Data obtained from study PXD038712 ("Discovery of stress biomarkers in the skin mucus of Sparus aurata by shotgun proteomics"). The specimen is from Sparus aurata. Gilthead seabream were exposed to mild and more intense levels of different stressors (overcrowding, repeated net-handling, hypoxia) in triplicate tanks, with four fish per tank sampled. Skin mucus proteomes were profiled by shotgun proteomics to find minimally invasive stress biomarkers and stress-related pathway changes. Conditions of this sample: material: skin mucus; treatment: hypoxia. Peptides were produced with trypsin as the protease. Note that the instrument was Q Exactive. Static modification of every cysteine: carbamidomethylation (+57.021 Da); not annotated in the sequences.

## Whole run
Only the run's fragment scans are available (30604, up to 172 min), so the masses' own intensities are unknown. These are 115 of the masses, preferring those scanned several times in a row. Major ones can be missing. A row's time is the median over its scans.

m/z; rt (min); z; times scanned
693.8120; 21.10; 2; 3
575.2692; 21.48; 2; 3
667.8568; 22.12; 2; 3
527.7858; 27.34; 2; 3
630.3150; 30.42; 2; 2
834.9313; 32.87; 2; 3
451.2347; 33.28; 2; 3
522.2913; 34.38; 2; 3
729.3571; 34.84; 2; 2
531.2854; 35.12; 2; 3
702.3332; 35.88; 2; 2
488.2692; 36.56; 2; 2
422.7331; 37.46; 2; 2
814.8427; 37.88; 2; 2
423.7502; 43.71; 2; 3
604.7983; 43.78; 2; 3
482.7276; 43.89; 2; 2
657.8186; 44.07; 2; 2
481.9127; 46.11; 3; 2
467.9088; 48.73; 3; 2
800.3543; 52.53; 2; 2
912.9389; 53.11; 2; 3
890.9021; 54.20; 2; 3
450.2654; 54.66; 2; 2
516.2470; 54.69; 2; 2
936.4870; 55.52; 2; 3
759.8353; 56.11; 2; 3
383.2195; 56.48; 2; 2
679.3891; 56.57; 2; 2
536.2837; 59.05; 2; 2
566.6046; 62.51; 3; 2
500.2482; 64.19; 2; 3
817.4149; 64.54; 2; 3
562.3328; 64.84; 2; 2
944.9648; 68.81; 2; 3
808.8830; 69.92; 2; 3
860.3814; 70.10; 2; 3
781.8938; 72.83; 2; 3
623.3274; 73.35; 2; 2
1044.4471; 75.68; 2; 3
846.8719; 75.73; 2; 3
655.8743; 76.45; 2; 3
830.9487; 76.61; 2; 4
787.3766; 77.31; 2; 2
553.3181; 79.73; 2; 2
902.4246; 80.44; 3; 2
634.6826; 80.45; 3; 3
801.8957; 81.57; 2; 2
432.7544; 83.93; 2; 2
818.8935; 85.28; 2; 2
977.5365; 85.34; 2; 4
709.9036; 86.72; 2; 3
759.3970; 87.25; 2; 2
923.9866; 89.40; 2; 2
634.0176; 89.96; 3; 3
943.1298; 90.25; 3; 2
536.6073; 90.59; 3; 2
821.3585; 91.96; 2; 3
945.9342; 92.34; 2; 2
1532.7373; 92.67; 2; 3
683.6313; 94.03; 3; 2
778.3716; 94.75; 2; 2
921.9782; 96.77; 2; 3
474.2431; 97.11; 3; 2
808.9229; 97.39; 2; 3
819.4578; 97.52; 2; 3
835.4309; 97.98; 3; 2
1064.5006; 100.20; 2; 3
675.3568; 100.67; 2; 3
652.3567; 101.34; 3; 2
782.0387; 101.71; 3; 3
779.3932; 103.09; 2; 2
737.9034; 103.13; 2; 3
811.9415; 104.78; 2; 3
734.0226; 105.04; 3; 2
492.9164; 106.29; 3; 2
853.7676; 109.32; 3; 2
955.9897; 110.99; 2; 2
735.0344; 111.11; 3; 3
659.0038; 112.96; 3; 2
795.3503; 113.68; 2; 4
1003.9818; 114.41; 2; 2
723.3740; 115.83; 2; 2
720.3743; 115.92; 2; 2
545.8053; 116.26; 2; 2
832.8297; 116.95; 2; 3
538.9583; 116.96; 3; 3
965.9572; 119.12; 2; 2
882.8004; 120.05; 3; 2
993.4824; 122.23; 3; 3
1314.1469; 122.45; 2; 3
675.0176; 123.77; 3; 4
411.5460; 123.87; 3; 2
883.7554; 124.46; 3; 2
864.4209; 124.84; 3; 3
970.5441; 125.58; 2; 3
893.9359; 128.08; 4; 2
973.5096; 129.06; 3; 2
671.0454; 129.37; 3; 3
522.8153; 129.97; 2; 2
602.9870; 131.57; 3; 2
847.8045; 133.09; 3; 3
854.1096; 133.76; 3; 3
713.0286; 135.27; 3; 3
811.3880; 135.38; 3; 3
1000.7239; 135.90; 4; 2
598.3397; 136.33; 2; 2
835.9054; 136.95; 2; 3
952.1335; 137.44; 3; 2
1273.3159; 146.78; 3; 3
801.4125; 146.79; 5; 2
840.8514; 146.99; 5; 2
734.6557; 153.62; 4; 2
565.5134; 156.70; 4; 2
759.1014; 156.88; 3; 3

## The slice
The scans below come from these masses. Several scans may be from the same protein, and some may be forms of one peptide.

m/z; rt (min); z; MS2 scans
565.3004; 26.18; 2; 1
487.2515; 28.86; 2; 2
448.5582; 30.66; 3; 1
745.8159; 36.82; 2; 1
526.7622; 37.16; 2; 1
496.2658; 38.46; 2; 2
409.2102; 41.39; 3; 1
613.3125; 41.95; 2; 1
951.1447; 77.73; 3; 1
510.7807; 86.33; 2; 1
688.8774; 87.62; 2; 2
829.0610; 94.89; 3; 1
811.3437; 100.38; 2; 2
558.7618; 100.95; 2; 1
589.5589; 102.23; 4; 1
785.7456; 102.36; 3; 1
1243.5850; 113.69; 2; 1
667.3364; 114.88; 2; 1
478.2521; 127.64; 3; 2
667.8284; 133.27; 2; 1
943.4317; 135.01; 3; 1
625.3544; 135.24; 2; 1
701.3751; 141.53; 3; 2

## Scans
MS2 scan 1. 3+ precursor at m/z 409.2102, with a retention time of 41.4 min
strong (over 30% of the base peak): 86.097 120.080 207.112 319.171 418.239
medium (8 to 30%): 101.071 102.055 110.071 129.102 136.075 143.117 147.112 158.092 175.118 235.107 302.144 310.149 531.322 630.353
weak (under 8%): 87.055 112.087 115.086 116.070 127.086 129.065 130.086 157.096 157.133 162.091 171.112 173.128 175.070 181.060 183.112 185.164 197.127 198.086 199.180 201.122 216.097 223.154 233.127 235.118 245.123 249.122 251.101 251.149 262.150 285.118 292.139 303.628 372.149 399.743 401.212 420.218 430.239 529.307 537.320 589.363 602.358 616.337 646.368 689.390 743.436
Annotated peaks: 175.12: y1, 262.15: y2, 319.17: y3, 418.24: y4, 531.32: y5, 602.36: y6, 689.39: y7, 235.11: b2, 158.09: y1-NH3, 245.12: y2-NH3, 302.14: y3-NH3, 401.21: y4-NH3, 207.11: a2, 129.10: int(VG-CO), 157.10: int(VG), 175.07: int(SS), 198.09: int(SQ-H2O), 216.10: int(SQ), 86.10: Imm-L/I, 101.07: Imm-Q, 112.09: Imm-R-NH3, 120.08: Imm-F
Candidate peptides:
  SFSSQSAIVGSR (very high, 99%)
Source protein: Keratin 5 (LOC115584555, A0A671UA90) (or a close relative)

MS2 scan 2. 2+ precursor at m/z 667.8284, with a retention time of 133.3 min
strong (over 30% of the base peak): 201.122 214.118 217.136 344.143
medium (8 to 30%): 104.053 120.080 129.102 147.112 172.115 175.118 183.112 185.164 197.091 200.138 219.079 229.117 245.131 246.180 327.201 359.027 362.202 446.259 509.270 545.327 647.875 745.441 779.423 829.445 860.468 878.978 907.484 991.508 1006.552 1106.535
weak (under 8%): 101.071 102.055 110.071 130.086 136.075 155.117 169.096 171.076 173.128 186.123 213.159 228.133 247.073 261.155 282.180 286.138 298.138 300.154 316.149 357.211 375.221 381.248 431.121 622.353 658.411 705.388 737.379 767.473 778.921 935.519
Annotated peaks: 147.11: y1, 246.18: y2, 375.22: y3, 446.26: y4, 545.33: y5, 658.41: y6, 745.44: y7, 860.47: y8, 991.51: y9, 1106.54: y10, 229.12: b2, 344.14: b3, 129.10: y1-H2O, 130.09: y1-NH3, 357.21: y3-H2O, 201.12: a2, 316.15: a3, 300.15: int(VAE), 102.06: Imm-E, 104.05: Imm-M
Candidate peptides:
  N[+0.9840]LDMDSIVAEVK (very high, 98%)
Source protein: Keratin 5 (LOC115584555, A0A671UA90) (or a close relative)

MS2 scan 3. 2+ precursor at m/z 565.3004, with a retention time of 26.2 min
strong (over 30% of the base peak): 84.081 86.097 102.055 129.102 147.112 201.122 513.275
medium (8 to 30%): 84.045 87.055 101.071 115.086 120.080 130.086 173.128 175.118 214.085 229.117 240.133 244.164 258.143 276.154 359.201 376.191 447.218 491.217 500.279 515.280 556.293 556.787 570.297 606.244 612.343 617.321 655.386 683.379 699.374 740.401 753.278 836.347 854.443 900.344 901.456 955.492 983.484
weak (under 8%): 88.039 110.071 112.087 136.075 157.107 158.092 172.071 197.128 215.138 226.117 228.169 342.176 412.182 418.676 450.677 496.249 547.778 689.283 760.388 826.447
Annotated peaks: 147.11: y1, 276.15: y2, 447.22: y4, 617.32: y6, 513.28: b4, 570.30: b5, 683.38: b6, 740.40: b7, 854.44: b8, 983.48: b9, 129.10: y1-H2O, 130.09: y1-NH3, 258.14: y2-H2O, 496.25: b4-NH3, 655.39: a6, 826.45: a8, 955.49: a9, 556.29: precursor-H2O^2, 556.79: precursor-NH3^2, 342.18: int(GLGN), 84.05: Imm-E-H2O, 84.08: Imm-K-NH3, 86.10: Imm-L/I, 87.06: Imm-N, 88.04: Imm-D, 101.07: Imm-Q, 102.06: Imm-E, 112.09: Imm-R-NH3
Candidate peptides:
  RQLDGLGNEK (very high, 99%)
Source protein: Keratin 5 (LOC115584555, A0A671UA90) (or a close relative)
Looks chimeric with: VEFM[+15.9949]DDSNR/2 at m/z 564.74, with 175.12: y1, 229.12: b2, 376.19: y3, 491.22: y4, 606.24: y5, 753.28: y6, 900.34: y7

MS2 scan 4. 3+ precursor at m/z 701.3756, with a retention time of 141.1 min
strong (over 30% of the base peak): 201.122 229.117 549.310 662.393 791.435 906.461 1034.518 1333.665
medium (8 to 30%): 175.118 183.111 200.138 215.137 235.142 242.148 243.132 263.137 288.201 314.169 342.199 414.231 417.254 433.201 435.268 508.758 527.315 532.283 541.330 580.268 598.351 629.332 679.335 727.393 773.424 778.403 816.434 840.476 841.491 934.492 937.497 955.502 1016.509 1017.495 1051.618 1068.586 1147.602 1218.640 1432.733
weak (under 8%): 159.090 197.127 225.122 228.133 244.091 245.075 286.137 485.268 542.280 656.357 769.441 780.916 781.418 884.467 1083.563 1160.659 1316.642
Annotated peaks: 175.12: y1, 288.20: y2, 435.27: y3, 549.31: y4, 662.39: y5, 791.44: y6, 906.46: y7, 1034.52: y8, 1147.60: y9, 1218.64: y10, 1333.67: y11, 1432.73: y12, 780.92: y13^2, 816.43: y14^2, 937.50: y16^2, 229.12: b2, 342.20: b3, 542.28: b5, 769.44: b7, 884.47: b8, 955.50: b9, 1068.59: b10, 532.28: y4-NH3, 773.42: y6-H2O, 1016.51: y8-H2O, 1017.50: y8-NH3, 508.76: y8-H2O^2, 1316.64: y11-NH3, 201.12: a2, 200.14: int(AK), 215.14: int(EL-CO), 225.12: int(EL-H2O), 228.13: int(IN), 242.15: int(LQ), 243.13: int(EL), 244.09: int(QD), 245.08: int(DE), 286.14: int(VDA), 314.17: int(LEA), 414.23: int(AKVD), 781.42: y13^2 isotope
Candidate peptides:
  VELEAKVDALQDEINFLR (very high, 99%)
Source protein: Keratin 5 (LOC115584555, A0A671UA90) (or a close relative)
Looks chimeric with: GMSLNLEPDNVGVVVFGNDK/3 at m/z 702.01, with 433.20: y4, 580.27: y5, 679.34: y6, 778.40: y7, 934.49: y9

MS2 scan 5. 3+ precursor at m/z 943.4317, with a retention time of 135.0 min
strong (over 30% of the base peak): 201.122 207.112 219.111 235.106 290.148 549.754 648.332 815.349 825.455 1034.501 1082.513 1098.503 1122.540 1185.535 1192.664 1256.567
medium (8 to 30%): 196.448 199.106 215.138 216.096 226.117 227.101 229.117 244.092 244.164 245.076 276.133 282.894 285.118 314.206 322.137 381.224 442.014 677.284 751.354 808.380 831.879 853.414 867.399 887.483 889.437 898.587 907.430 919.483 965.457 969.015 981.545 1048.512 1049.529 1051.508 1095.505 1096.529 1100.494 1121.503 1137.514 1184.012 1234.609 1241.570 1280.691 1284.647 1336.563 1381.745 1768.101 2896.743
Annotated peaks: 815.35: y7, 1098.50: y10, 549.75: y10^2, 1185.54: y11, 1256.57: y12, 235.11: b2, 322.14: b3, 808.38: b8, 1051.51: b11, 751.35: y7-CH4SO, 1034.50: y10-CH4SO, 1137.51: y22-H2O^2, 677.28: b7-H2O, 889.44: b9-H2O, 207.11: a2
Candidate peptides:
  SFSSQSAIVGSRM[+15.9949]SMASPSVGSMFM[+15.9949]AR (very low, 25%)
  SFSSQSAIVGSRM[+15.9949]SMASPSVGSM[+15.9949]FMAR (very low, 20%)
  SFSSQSAIVGSRMSM[+15.9949]ASPSVGSMFM[+15.9949]AR (very low, 20%)
  SFSSQSAIVGSRMSM[+15.9949]ASPSVGSM[+15.9949]FMAR (very low, 20%)
Too few site-determining ions to place the modification firmly.
Source protein: Keratin 5 (LOC115584555, A0A671UA90) (or a close relative)

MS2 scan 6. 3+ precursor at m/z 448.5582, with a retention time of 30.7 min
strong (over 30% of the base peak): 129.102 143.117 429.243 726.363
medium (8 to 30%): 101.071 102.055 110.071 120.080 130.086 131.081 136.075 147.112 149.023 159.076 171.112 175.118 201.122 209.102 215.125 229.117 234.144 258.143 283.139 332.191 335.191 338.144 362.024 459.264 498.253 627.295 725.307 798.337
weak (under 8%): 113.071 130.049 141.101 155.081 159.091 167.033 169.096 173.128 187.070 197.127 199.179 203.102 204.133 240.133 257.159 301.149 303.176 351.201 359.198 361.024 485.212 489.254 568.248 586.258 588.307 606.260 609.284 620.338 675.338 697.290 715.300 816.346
Annotated peaks: 147.11: y1, 332.19: y3, 429.24: y4, 215.13: y4^2, 209.10: b2, 338.14: b3, 485.21: b4, 586.26: b5, 715.30: b6, 816.35: b7, 129.10: y1-H2O, 130.09: y1-NH3, 257.16: y2-H2O, 258.14: y2-NH3, 568.25: b5-H2O, 697.29: b6-H2O, 798.34: b7-H2O, 283.14: int(PGQ), 101.07: Imm-Q, 102.06: Imm-E, 110.07: Imm-H, 120.08: Imm-F
Candidate peptides:
  AHEFTETVPGQK (very high, 99%)
Source protein: Translation initiation factor eIF2B subunit gamma (EIF2B3, A0A671X990)

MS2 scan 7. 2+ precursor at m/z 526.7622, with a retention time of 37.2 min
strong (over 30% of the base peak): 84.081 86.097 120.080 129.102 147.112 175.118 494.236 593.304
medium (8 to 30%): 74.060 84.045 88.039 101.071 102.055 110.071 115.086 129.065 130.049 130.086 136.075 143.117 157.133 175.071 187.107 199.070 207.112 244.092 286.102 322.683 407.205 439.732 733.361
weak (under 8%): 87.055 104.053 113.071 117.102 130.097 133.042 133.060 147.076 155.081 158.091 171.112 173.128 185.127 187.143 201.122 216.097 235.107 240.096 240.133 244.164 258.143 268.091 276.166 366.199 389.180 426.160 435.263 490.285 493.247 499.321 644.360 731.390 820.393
Annotated peaks: 175.12: y1, 276.17: y2, 407.21: y3, 494.24: y4, 593.30: y5, 130.05: b1, 389.18: b7^2, 158.09: y1-NH3, 731.39: y6-H2O, 366.20: y6-H2O^2, 199.07: b2-H2O, 286.10: b3-H2O, 102.06: a1, 74.06: Imm-T, 104.05: Imm-M
Candidate peptides:
  [+42.0106]-SSSRVSMTR (very high, 99%)
Source protein: Keratin 5 (LOC115584555, A0A671UA90) (or a close relative)

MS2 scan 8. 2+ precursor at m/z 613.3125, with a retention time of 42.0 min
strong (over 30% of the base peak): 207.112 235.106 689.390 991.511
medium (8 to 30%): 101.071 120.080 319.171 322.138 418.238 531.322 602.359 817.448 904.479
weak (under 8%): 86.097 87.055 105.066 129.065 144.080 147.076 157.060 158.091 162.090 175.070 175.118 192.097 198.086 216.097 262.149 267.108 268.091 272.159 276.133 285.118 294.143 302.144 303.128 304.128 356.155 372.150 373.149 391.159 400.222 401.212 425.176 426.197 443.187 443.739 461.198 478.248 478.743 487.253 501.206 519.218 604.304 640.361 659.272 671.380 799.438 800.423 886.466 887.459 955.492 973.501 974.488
Same neutral mass as scan 1, at another charge. Shared peaks include scan 1's b2, y1, y2, y3, y4, y5, y6 and y7.
Annotated peaks: 175.12: y1, 262.15: y2, 319.17: y3, 418.24: y4, 531.32: y5, 602.36: y6, 689.39: y7, 817.45: y8, 904.48: y9, 991.51: y10, 235.11: b2, 322.14: b3, 158.09: y1-NH3, 302.14: y3-NH3, 401.21: y4-NH3, 671.38: y7-H2O, 799.44: y8-H2O, 800.42: y8-NH3, 886.47: y9-H2O, 887.46: y9-NH3, 443.74: y9-H2O^2, 973.50: y10-H2O, 974.49: y10-NH3, 487.25: y10-H2O^2, 304.13: b3-H2O, 391.16: b4-H2O, 519.22: b5-H2O, 207.11: a2, 294.14: a3, 604.30: precursor-H2O^2, 147.08: int(SS-CO), 157.06: int(SS-H2O), 175.07: int(SS), 198.09: int(SQ-H2O), 216.10: int(SQ), 272.16: int(SAI), 285.12: int(SSQ-H2O), 303.13: int(SSQ), 86.10: Imm-L/I, 101.07: Imm-Q, 120.08: Imm-F
Candidate peptides:
  SFSSQSAIVGSR (very high, 99%)
Source protein: Keratin 5 (LOC115584555, A0A671UA90) (or a close relative)

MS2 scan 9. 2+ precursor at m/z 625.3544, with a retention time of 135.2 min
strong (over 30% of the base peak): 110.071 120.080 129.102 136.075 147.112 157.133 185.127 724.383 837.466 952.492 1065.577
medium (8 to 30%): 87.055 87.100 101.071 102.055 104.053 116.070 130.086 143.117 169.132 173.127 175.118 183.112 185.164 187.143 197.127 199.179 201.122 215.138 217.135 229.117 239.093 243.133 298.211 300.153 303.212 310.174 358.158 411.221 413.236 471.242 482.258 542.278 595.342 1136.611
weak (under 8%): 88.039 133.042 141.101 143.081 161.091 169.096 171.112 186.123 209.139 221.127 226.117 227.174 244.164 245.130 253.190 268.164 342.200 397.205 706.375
Annotated peaks: 147.11: y1, 310.17: y2, 411.22: y3, 482.26: y4, 595.34: y5, 724.38: y6, 837.47: y7, 952.49: y8, 1065.58: y9, 1136.61: y10, 185.13: b2, 298.21: b3, 413.24: b4, 129.10: y1-H2O, 130.09: y1-NH3, 706.38: y6-H2O, 157.13: a2, 201.12: int(LD-CO), 215.14: int(IE-CO), 229.12: int(LD), 243.13: int(IE), 300.15: int(ALD), 342.20: int(LDI), 358.16: int(DIE), 471.24: int(LDIE), 88.04: Imm-D, 102.06: Imm-E, 136.08: Imm-Y
Candidate peptides:
  LALDIEIATYK (very high, 99%)
Source protein: Keratin 5 (LOC115584555, A0A671UA90) (or a close relative)

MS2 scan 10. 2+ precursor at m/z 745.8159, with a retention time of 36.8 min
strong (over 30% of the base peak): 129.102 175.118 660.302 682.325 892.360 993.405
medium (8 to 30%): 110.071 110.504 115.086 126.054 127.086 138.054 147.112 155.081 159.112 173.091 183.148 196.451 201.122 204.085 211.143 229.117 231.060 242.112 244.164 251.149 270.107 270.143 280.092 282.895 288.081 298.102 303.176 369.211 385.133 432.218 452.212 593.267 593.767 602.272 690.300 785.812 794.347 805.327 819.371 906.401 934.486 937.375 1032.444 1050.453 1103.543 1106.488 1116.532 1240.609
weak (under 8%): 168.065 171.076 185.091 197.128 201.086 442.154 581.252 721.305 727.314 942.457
Annotated peaks: 175.12: y1, 303.18: y2, 432.22: y3, 690.30: y5, 805.33: y6, 892.36: y7, 993.41: y8, 1106.49: y9, 602.27: y10^2, 231.06: b2, 288.08: b3, 385.13: b4, 593.27: y10-H2O^2, 593.77: y10-NH3^2, 581.25: b6-H2O, 270.11: int(DGP), 369.21: int(GPLT)
Candidate peptides:
  DDGPLTSDEEEQR (very high, 99%)
Source protein: Eukaryotic translation initiation factor 4 gamma 2 (EIF4G2, A0A671XJ53)

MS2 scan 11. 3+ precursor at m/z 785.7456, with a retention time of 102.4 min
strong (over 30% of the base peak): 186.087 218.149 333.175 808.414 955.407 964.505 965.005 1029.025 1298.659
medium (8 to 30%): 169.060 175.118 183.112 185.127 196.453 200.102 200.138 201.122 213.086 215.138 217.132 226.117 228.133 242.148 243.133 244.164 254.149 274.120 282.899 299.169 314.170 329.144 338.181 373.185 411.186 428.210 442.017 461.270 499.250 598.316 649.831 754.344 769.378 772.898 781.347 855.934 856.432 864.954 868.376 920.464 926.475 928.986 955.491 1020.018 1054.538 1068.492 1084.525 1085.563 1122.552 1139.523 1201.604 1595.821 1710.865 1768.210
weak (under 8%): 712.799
Annotated peaks: 218.15: y2, 333.18: y3, 461.27: y4, 772.90: y14^2, 808.41: y15^2, 864.95: y16^2, 928.99: y17^2, 964.51: y18^2, 1029.03: y19^2, 1085.56: y20^2, 186.09: b2, 299.17: b3, 428.21: b4, 499.25: b5, 200.14: y2-H2O, 201.12: y2-NH3, 920.46: y17-NH3^2, 955.49: y18-H2O^2, 1020.02: y19-H2O^2, 169.06: b2-NH3, 411.19: b4-NH3, 185.13: int(IA), 200.10: int(AQ), 215.14: int(LE-CO), 228.13: int(NL), 242.15: int(QI), 243.13: int(LE), 314.17: int(LEA), 329.14: int(EAQ), 965.01: y18^2 isotope
Candidate peptides:
  ANLEAQIAEAEERGELAVKDAK (high, 90%)
Source protein: Keratin 5 (LOC115584555, A0A671UA90) (or a close relative)

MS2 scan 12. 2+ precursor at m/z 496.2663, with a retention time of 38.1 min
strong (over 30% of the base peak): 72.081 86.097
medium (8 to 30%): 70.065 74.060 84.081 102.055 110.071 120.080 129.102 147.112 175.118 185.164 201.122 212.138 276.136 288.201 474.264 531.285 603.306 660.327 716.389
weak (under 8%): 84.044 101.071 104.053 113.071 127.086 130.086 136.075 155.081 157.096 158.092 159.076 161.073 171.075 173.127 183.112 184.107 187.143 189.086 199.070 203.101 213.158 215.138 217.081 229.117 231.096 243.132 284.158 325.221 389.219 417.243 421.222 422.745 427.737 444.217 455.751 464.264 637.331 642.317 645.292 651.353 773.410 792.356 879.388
Annotated peaks: 175.12: y1, 288.20: y2, 417.24: y3, 474.26: y4, 603.31: y5, 716.39: y6, 422.75: y7^2, 276.14: b2, 389.22: b3, 158.09: y1-NH3, 212.14: b2-CH4SO, 325.22: b3-CH4SO, 464.26: precursor-CH4SO^2, 84.04: Imm-E-H2O, 84.08: Imm-K-NH3, 86.10: Imm-L/I, 102.06: Imm-E, 104.05: Imm-M
Candidate peptides:
  M[+15.9949]KLEGELR (very high, 99%)
Source protein: Keratin 5 (LOC115584555, A0A671UA90) (or a close relative)

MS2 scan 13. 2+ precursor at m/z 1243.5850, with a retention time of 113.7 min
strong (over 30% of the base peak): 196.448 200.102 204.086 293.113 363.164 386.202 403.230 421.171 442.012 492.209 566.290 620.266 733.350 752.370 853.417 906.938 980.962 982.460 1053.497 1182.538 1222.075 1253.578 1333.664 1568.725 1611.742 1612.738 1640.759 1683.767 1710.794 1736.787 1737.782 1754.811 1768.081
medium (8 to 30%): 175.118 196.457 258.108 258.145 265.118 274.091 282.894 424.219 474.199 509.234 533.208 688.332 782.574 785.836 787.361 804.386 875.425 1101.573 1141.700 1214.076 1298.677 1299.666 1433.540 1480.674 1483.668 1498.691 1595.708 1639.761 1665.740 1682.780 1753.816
Annotated peaks: 403.23: y3, 566.29: y4, 752.37: y5, 853.42: y6, 982.46: y7, 1053.50: y8, 1182.54: y9, 1253.58: y10, 1611.74: y13, 1682.78: y14, 1753.82: y15, 200.10: b2, 363.16: b3, 492.21: b4, 620.27: b5, 733.35: b6, 804.39: b7, 875.43: b8, 258.15: y2-NH3, 386.20: y3-NH3, 1480.67: y12-NH3, 1665.74: y14-NH3, 1736.79: y15-NH3, 474.20: b4-H2O, 787.36: b7-NH3, 258.11: int(EQ), 265.12: int(YE-CO), 293.11: int(YE), 421.17: int(QYE), 1612.74: y13 isotope, 1737.78: y15-NH3 isotope
Candidate peptides:
  AQYEQIAANSR[+0.9840]AEAETWYQQK (very high, 99%)
Source protein: Keratin 5 (LOC115584555, A0A671UA90) (or a close relative)

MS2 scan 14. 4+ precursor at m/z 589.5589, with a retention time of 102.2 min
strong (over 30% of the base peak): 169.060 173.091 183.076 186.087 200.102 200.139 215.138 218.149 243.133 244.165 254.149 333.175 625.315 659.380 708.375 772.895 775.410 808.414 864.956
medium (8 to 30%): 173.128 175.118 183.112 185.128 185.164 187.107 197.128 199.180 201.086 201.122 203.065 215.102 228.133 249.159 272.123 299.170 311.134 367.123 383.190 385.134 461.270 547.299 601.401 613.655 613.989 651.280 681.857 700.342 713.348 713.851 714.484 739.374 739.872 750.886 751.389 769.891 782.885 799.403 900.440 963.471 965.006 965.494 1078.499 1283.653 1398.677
The same neutral mass as scan 11, in a different charge state and at about the same time. The peaks in common include scan 11's b2, b3, y2, y3, y4, y14^2, y15^2 and y16^2.
Annotated peaks: 218.15: y2, 333.18: y3, 461.27: y4, 708.38: y13^2, 772.90: y14^2, 808.41: y15^2, 864.96: y16^2, 186.09: b2, 299.17: b3, 713.35: b13^2, 200.14: y2-H2O, 201.12: y2-NH3, 799.40: y15-H2O^2, 169.06: b2-NH3, 272.12: int(AEA), 713.85: b13^2 isotope
Candidate peptides:
  ANLEAQIAEAEERGELAVKDAK (high, 90%)
Source protein: Keratin 5 (LOC115584555, A0A671UA90) (or a close relative)

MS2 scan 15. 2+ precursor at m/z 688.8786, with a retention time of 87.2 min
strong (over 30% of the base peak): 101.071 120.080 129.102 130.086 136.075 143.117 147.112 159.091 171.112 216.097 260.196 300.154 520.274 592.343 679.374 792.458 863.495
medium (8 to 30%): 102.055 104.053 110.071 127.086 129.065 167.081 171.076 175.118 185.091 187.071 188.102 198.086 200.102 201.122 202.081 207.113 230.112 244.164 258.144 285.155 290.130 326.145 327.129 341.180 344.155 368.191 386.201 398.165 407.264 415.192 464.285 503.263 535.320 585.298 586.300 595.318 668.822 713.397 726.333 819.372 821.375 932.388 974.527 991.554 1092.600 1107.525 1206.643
Annotated peaks: 147.11: y1, 260.20: y2, 407.26: y3, 464.29: y4, 535.32: y5, 592.34: y6, 679.37: y7, 792.46: y8, 863.50: y9, 991.55: y10, 1092.60: y11, 1206.64: y12, 171.11: b2, 285.16: b3, 386.20: b4, 585.30: b6, 129.10: y1-H2O, 130.09: y1-NH3, 974.53: y10-NH3, 595.32: y12-NH3^2, 368.19: b4-H2O, 143.12: a2, 129.07: int(GA), 188.10: int(NT-CO), 198.09: int(NT-H2O), 200.10: int(QA), 201.12: int(LS), 216.10: int(NT), 230.11: int(TQ), 258.14: int(LSG), 326.15: int(NTQ-H2O), 344.16: int(NTQ), 415.19: int(NTQA), 101.07: Imm-Q, 120.08: Imm-F
Candidate peptides:
  AVNTQALSGAGFLK (very high, 99%)
Source protein: Sorting nexin-2 (SNX1, A0A671UAB7)

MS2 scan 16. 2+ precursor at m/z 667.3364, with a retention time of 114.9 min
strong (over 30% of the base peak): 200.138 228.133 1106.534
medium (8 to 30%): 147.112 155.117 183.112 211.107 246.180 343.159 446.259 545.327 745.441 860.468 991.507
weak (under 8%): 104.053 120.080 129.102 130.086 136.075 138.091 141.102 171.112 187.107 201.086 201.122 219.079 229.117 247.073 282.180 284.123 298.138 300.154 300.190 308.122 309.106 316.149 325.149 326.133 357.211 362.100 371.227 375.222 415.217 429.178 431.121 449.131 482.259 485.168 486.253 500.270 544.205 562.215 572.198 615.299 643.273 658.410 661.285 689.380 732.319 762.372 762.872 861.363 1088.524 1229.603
Against scan 2, the neutral mass is about 0.98 Da lighter. Shared peaks include scan 2's y3, y4, y5, y6, y7, y8, y9 and y10. Shifted by that mass: scan 2's b2 to 228.13, b3 to 343.16.
Annotated peaks: 147.11: y1, 246.18: y2, 375.22: y3, 446.26: y4, 545.33: y5, 658.41: y6, 745.44: y7, 860.47: y8, 991.51: y9, 1106.53: y10, 228.13: b2, 343.16: b3, 129.10: y1-H2O, 130.09: y1-NH3, 357.21: y3-H2O, 1088.52: y10-H2O, 211.11: b2-NH3, 325.15: b3-H2O, 326.13: b3-NH3, 572.20: b5-NH3, 200.14: a2, 171.11: int(VA), 183.11: int(SI-H2O), 201.09: int(AE), 201.12: int(SI), 219.08: int(DM-CO), 229.12: int(LD), 247.07: int(DM), 282.18: int(SIV-H2O), 298.14: int(DSI-H2O), 300.15: int(VAE), 300.19: int(SIV), 316.15: int(DSI), 362.10: int(DMD), 371.23: int(SIVA), 415.22: int(DSIV), 449.13: int(DMDS), 104.05: Imm-M
Candidate peptides:
  NLDMDSIVAEVK (very high, 99%)
Source protein: Keratin 5 (LOC115584555, A0A671UA90) (or a close relative)

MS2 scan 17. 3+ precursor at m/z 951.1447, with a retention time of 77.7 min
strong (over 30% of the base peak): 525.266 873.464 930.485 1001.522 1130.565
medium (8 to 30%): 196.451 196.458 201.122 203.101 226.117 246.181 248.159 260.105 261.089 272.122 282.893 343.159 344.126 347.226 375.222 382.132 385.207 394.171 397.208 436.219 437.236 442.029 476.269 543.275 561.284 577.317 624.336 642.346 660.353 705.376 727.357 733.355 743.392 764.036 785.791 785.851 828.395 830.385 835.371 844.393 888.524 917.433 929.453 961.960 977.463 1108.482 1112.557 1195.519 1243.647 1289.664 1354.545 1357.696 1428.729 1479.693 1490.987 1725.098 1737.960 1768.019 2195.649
Annotated peaks: 246.18: y2, 375.22: y3, 476.27: y4, 577.32: y5, 705.38: y6, 873.46: y8, 437.24: y8^2, 930.49: y9, 1001.52: y10, 1130.57: y11, 1243.65: y12, 1357.70: y13, 1428.73: y14, 201.12: b2, 561.28: b6, 660.35: b7, 1112.56: y11-H2O, 385.21: b4-H2O, 543.28: b6-H2O, 642.35: b7-H2O, 743.39: b8-H2O, 203.10: int(TT), 226.12: int(AGP)
Candidate peptides:
  SLTTSAVTTTSGSASAANIEAGPAQTTEVK (very high, 99%)
Source protein: Paired amphipathic helix protein Sin3b (SIN3B, A0A671YQZ5)

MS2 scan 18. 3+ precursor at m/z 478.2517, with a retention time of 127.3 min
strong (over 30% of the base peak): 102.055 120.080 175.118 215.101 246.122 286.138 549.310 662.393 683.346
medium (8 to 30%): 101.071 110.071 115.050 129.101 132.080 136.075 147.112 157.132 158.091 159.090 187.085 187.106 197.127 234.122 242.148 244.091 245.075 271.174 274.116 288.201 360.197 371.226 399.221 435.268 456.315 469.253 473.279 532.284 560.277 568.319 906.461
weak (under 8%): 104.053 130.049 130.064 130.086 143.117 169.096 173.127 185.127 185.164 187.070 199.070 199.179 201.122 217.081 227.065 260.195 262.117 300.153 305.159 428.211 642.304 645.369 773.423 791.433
Compared with scan 4, this peptide measures about 669.37 Da lighter. Recurring here: scan 4's y1, y2, y3, y4, y5, y6 and y7. Shifted by that mass: that scan's b8 to 215.10 (b2 here), b9 to 286.14 (b3 here), b10 to 399.22 (b4 here).
Annotated peaks: 175.12: y1, 288.20: y2, 435.27: y3, 549.31: y4, 662.39: y5, 791.43: y6, 906.46: y7, 215.10: b2, 286.14: b3, 399.22: b4, 642.30: b6, 158.09: y1-NH3, 271.17: y2-NH3, 532.28: y4-NH3, 645.37: y5-NH3, 773.42: y6-H2O, 187.11: a2, 371.23: a4, 157.13: int(AL-CO), 185.13: int(AL), 187.07: int(DA), 217.08: int(DE-CO), 227.07: int(DE-H2O), 234.12: int(NF-CO), 242.15: int(LQ), 244.09: int(QD), 245.08: int(DE), 262.12: int(NF), 300.15: int(DAL), 428.21: int(DALQ), 101.07: Imm-Q, 102.06: Imm-E, 120.08: Imm-F
Candidate peptides:
  VDALQDEINFLR (very high, 99%)
Source protein: Keratin 5 (LOC115584555, A0A671UA90) (or a close relative)

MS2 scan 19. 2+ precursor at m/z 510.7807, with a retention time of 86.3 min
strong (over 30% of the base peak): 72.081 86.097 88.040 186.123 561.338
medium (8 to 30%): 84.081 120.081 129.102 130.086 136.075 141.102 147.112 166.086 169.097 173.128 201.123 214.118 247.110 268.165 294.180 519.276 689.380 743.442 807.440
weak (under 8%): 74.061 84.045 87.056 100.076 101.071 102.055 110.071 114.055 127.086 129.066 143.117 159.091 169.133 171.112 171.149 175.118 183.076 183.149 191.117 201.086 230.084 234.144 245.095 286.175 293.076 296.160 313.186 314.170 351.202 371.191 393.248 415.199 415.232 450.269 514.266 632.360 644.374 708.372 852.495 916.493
Annotated peaks: 147.11: y1, 294.18: y2, 393.25: y3, 561.34: y5, 708.37: y6, 807.44: y7, 214.12: b2, 313.19: b3, 129.10: y1-H2O, 130.09: y1-NH3, 644.37: y6-CH4SO, 743.44: y7-CH4SO, 296.16: b3-NH3, 87.06: a1, 186.12: a2, 141.10: int(PA-CO), 143.12: int(AV-CO), 169.10: int(PA), 171.11: int(AV), 245.10: int(M[+15.9949]P), 247.11: int(VM[+15.9949]), 268.17: int(PAV), 415.20: int(VM[+15.9949]PA), 415.23: int(PAVF), 72.08: Imm-V, 84.08: Imm-K-NH3, 120.08: Imm-F
Candidate peptides:
  NVVM[+15.9949]PAVFK (very high, 99%)
Source protein: Ribosomal protein L4 (RPL4, A0A671VF19)

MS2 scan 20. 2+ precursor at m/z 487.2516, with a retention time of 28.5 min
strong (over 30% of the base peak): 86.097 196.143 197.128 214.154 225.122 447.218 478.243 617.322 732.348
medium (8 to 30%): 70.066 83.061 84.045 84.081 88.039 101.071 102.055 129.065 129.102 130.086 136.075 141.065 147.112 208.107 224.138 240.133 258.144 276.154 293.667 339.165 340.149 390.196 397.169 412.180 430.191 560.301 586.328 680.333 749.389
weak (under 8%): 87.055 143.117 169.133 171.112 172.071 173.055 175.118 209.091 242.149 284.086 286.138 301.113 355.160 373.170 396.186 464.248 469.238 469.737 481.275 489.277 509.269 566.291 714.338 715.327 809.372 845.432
Relative to scan 3, the neutral mass is about 156.10 Da lighter. Recurring here: scan 3's y1, y2, y4 and y6.
Annotated peaks: 147.11: y1, 276.15: y2, 390.20: y3, 447.22: y4, 560.30: y5, 617.32: y6, 732.35: y7, 845.43: y8, 242.15: b2, 129.10: y1-H2O, 130.09: y1-NH3, 258.14: y2-H2O, 373.17: y3-NH3, 430.19: y4-NH3, 714.34: y7-H2O, 715.33: y7-NH3, 224.14: b2-H2O, 225.12: b2-NH3, 339.17: b3-H2O, 340.15: b3-NH3, 396.19: b4-H2O, 397.17: b4-NH3, 509.27: b5-H2O, 566.29: b6-H2O, 680.33: b7-H2O, 809.37: b8-H2O, 101.07: a1, 214.15: a2, 478.24: precursor-H2O^2, 143.12: int(GL-CO), 171.11: int(GL), 172.07: int(GN), 173.06: int(DG), 286.14: int(LDG), 301.11: int(GNE), 84.05: Imm-E-H2O, 84.08: Imm-K-NH3, 86.10: Imm-L/I, 87.06: Imm-N, 88.04: Imm-D, 102.06: Imm-E
Candidate peptides:
  QLDGLGNEK (very high, 99%)
Source protein: Keratin 5 (LOC115584555, A0A671UA90) (or a close relative)

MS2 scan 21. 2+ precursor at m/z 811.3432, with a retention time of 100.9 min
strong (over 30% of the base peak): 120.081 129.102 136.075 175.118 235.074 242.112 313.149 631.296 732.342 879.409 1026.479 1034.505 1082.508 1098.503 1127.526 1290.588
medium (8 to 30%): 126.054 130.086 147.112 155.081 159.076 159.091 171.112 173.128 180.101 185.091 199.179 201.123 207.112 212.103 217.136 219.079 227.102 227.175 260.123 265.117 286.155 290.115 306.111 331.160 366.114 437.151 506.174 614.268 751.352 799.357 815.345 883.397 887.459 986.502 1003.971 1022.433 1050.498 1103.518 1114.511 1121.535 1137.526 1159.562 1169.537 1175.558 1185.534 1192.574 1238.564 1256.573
Annotated peaks: 175.12: y1, 815.35: y7, 1098.50: y10, 1185.53: y11, 1256.57: y12, 235.07: b2, 366.11: b3, 437.15: b4, 751.35: y7-CH4SO, 1034.51: y10-CH4SO, 1121.54: y11-CH4SO, 1192.57: y12-CH4SO, 1238.56: y12-H2O, 506.17: b5-H2O, 120.08: Imm-F
Candidate peptides:
  M[+15.9949]SMASPSVGSM[+15.9949]FMAR (very low, 25%)
  MSM[+15.9949]ASPSVGSM[+15.9949]FMAR (very low, 20%)
  M[+15.9949]SMASPSVGSMFM[+15.9949]AR (very low, 20%)
  MSM[+15.9949]ASPSVGSMFM[+15.9949]AR (very low, 15%)
Too few site-determining ions to place the modification firmly.
Source protein: Keratin 5 (LOC115584555, A0A671UA90) (or a close relative)
Looks chimeric with: TGTAYTFFTPNNMR/2 at m/z 810.88, with 159.08: b2, 260.12: b3, 331.16: b4, 631.30: y5, 732.34: y6, 879.41: y7, 1026.48: y8, 1127.53: y9, 1290.59: y10

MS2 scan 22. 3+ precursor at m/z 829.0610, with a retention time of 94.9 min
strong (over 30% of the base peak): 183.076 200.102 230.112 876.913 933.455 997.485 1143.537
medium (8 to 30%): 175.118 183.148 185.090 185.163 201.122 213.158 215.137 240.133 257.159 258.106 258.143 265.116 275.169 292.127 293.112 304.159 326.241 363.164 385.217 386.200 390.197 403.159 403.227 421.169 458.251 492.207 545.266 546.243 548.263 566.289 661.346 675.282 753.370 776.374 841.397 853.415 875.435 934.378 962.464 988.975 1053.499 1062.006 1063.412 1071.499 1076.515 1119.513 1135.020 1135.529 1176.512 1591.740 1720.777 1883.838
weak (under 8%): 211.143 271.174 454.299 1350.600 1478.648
Against scan 13, the neutral mass is about 0.99 Da lighter. The peaks in common include that scan's b2, b3, b4, y3, y4, y6 and y8.
Annotated peaks: 275.17: y2, 403.23: y3, 566.29: y4, 853.42: y6, 1053.50: y8, 841.40: y14^2, 876.91: y15^2, 933.46: y16^2, 997.49: y17^2, 1062.01: y18^2, 1143.54: y19^2, 200.10: b2, 363.16: b3, 492.21: b4, 257.16: y2-H2O, 258.14: y2-NH3, 385.22: y3-H2O, 386.20: y3-NH3, 988.98: y17-NH3^2, 1135.02: y19-NH3^2, 183.08: b2-NH3, 230.11: int(EQ-CO), 258.11: int(EQ), 265.12: int(YE-CO), 292.13: int(QY), 293.11: int(YE), 403.16: int(QYE-H2O), 421.17: int(QYE), 1135.53: y19-NH3^2 isotope
Candidate peptides:
  AQYEQIAANSRAEAETWYQQK (very high, 99%)
Source protein: Keratin 5 (LOC115584555, A0A671UA90) (or a close relative)

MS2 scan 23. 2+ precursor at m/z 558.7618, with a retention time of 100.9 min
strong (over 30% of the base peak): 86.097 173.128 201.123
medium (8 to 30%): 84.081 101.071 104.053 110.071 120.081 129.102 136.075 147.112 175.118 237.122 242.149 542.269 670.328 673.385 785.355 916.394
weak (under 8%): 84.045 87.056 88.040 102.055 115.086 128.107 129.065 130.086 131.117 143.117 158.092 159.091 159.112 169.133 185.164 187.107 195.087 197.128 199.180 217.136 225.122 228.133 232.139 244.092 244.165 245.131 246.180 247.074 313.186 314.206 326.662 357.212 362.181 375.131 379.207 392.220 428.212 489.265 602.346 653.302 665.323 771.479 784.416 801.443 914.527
Annotated peaks: 175.12: y1, 232.14: y2, 379.21: y3, 542.27: y4, 670.33: y5, 785.36: y6, 916.39: y7, 201.12: b2, 158.09: y1-NH3, 362.18: y3-NH3, 653.30: y5-NH3, 173.13: a2, 217.14: int(LM-CO), 244.09: int(DQ), 245.13: int(LM), 247.07: int(MD), 375.13: int(MDQ), 84.05: Imm-Q-NH3, 86.10: Imm-L/I, 88.04: Imm-D, 101.07: Imm-Q, 104.05: Imm-M, 120.08: Imm-F, 136.08: Imm-Y
Candidate peptides:
  SLMDQYFGR (very high, 99%)
Source protein: Eukaryotic translation initiation factor 4 gamma 2 (EIF4G2, A0A671XJ53)

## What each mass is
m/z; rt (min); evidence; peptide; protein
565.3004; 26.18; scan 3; RQLDGLGNEK; Keratin 5 (A0A671UA90) (or a close relative)
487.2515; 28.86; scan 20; QLDGLGNEK; Keratin 5 (A0A671UA90) (or a close relative)
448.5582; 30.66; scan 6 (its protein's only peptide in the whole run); AHEFTETVPGQK; EIF2B3 (rests on one peptide)
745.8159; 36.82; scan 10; DDGPLTSDEEEQR; EIF4G2
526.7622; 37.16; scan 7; [+42.0106]-SSSRVSMTR; Keratin 5 (A0A671UA90) (or a close relative)
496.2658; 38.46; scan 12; M[+15.9949]KLEGELR; Keratin 5 (A0A671UA90) (or a close relative)
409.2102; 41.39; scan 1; SFSSQSAIVGSR; Keratin 5 (A0A671UA90) (or a close relative)
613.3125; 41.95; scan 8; SFSSQSAIVGSR; Keratin 5 (A0A671UA90) (or a close relative)
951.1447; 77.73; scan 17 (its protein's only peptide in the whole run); SLTTSAVTTTSGSASAANIEAGPAQTTEVK; SIN3B (rests on one peptide)
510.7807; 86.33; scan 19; NVVM[+15.9949]PAVFK; RPL4
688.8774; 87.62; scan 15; AVNTQALSGAGFLK; SNX1
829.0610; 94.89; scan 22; AQYEQIAANSRAEAETWYQQK; Keratin 5 (A0A671UA90) (or a close relative)
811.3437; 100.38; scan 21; M[+15.9949]SMASPSVGSM[+15.9949]FMAR (site uncertain); Keratin 5 (A0A671UA90) (or a close relative)
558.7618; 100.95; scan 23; SLMDQYFGR; EIF4G2
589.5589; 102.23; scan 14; ANLEAQIAEAEERGELAVKDAK; Keratin 5 (A0A671UA90) (or a close relative)
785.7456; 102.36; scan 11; ANLEAQIAEAEERGELAVKDAK; Keratin 5 (A0A671UA90) (or a close relative)
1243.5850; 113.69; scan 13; AQYEQIAANSR[+0.9840]AEAETWYQQK; Keratin 5 (A0A671UA90) (or a close relative)
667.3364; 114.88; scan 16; NLDMDSIVAEVK; Keratin 5 (A0A671UA90) (or a close relative)
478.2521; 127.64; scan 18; VDALQDEINFLR; Keratin 5 (A0A671UA90) (or a close relative)
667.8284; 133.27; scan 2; N[+0.9840]LDMDSIVAEVK; Keratin 5 (A0A671UA90) (or a close relative)
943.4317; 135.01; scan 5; SFSSQSAIVGSRM[+15.9949]SMASPSVGSMFM[+15.9949]AR (site uncertain); Keratin 5 (A0A671UA90) (or a close relative)
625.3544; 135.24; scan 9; LALDIEIATYK; Keratin 5 (A0A671UA90) (or a close relative)
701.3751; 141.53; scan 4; VELEAKVDALQDEINFLR; Keratin 5 (A0A671UA90) (or a close relative)

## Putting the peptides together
- Scans 1, 2, 3, 4, 5, 7, 8, 9, 11, 12, 13, 14, 16, 18, 20, 21 and 22: 13 peptides of Keratin 5 (LOC115584555, A0A671UA90). These scans cover residues 2-10, 46-72, 216-233, 275-292, 320-352, 396-417 and 449-459 of its 561 residues.
- Scans 10 and 23: 2 peptides of Eukaryotic translation initiation factor 4 gamma 2 (EIF4G2, A0A671XJ53). These scans cover residues 212-224 and 296-304 of its 923 residues.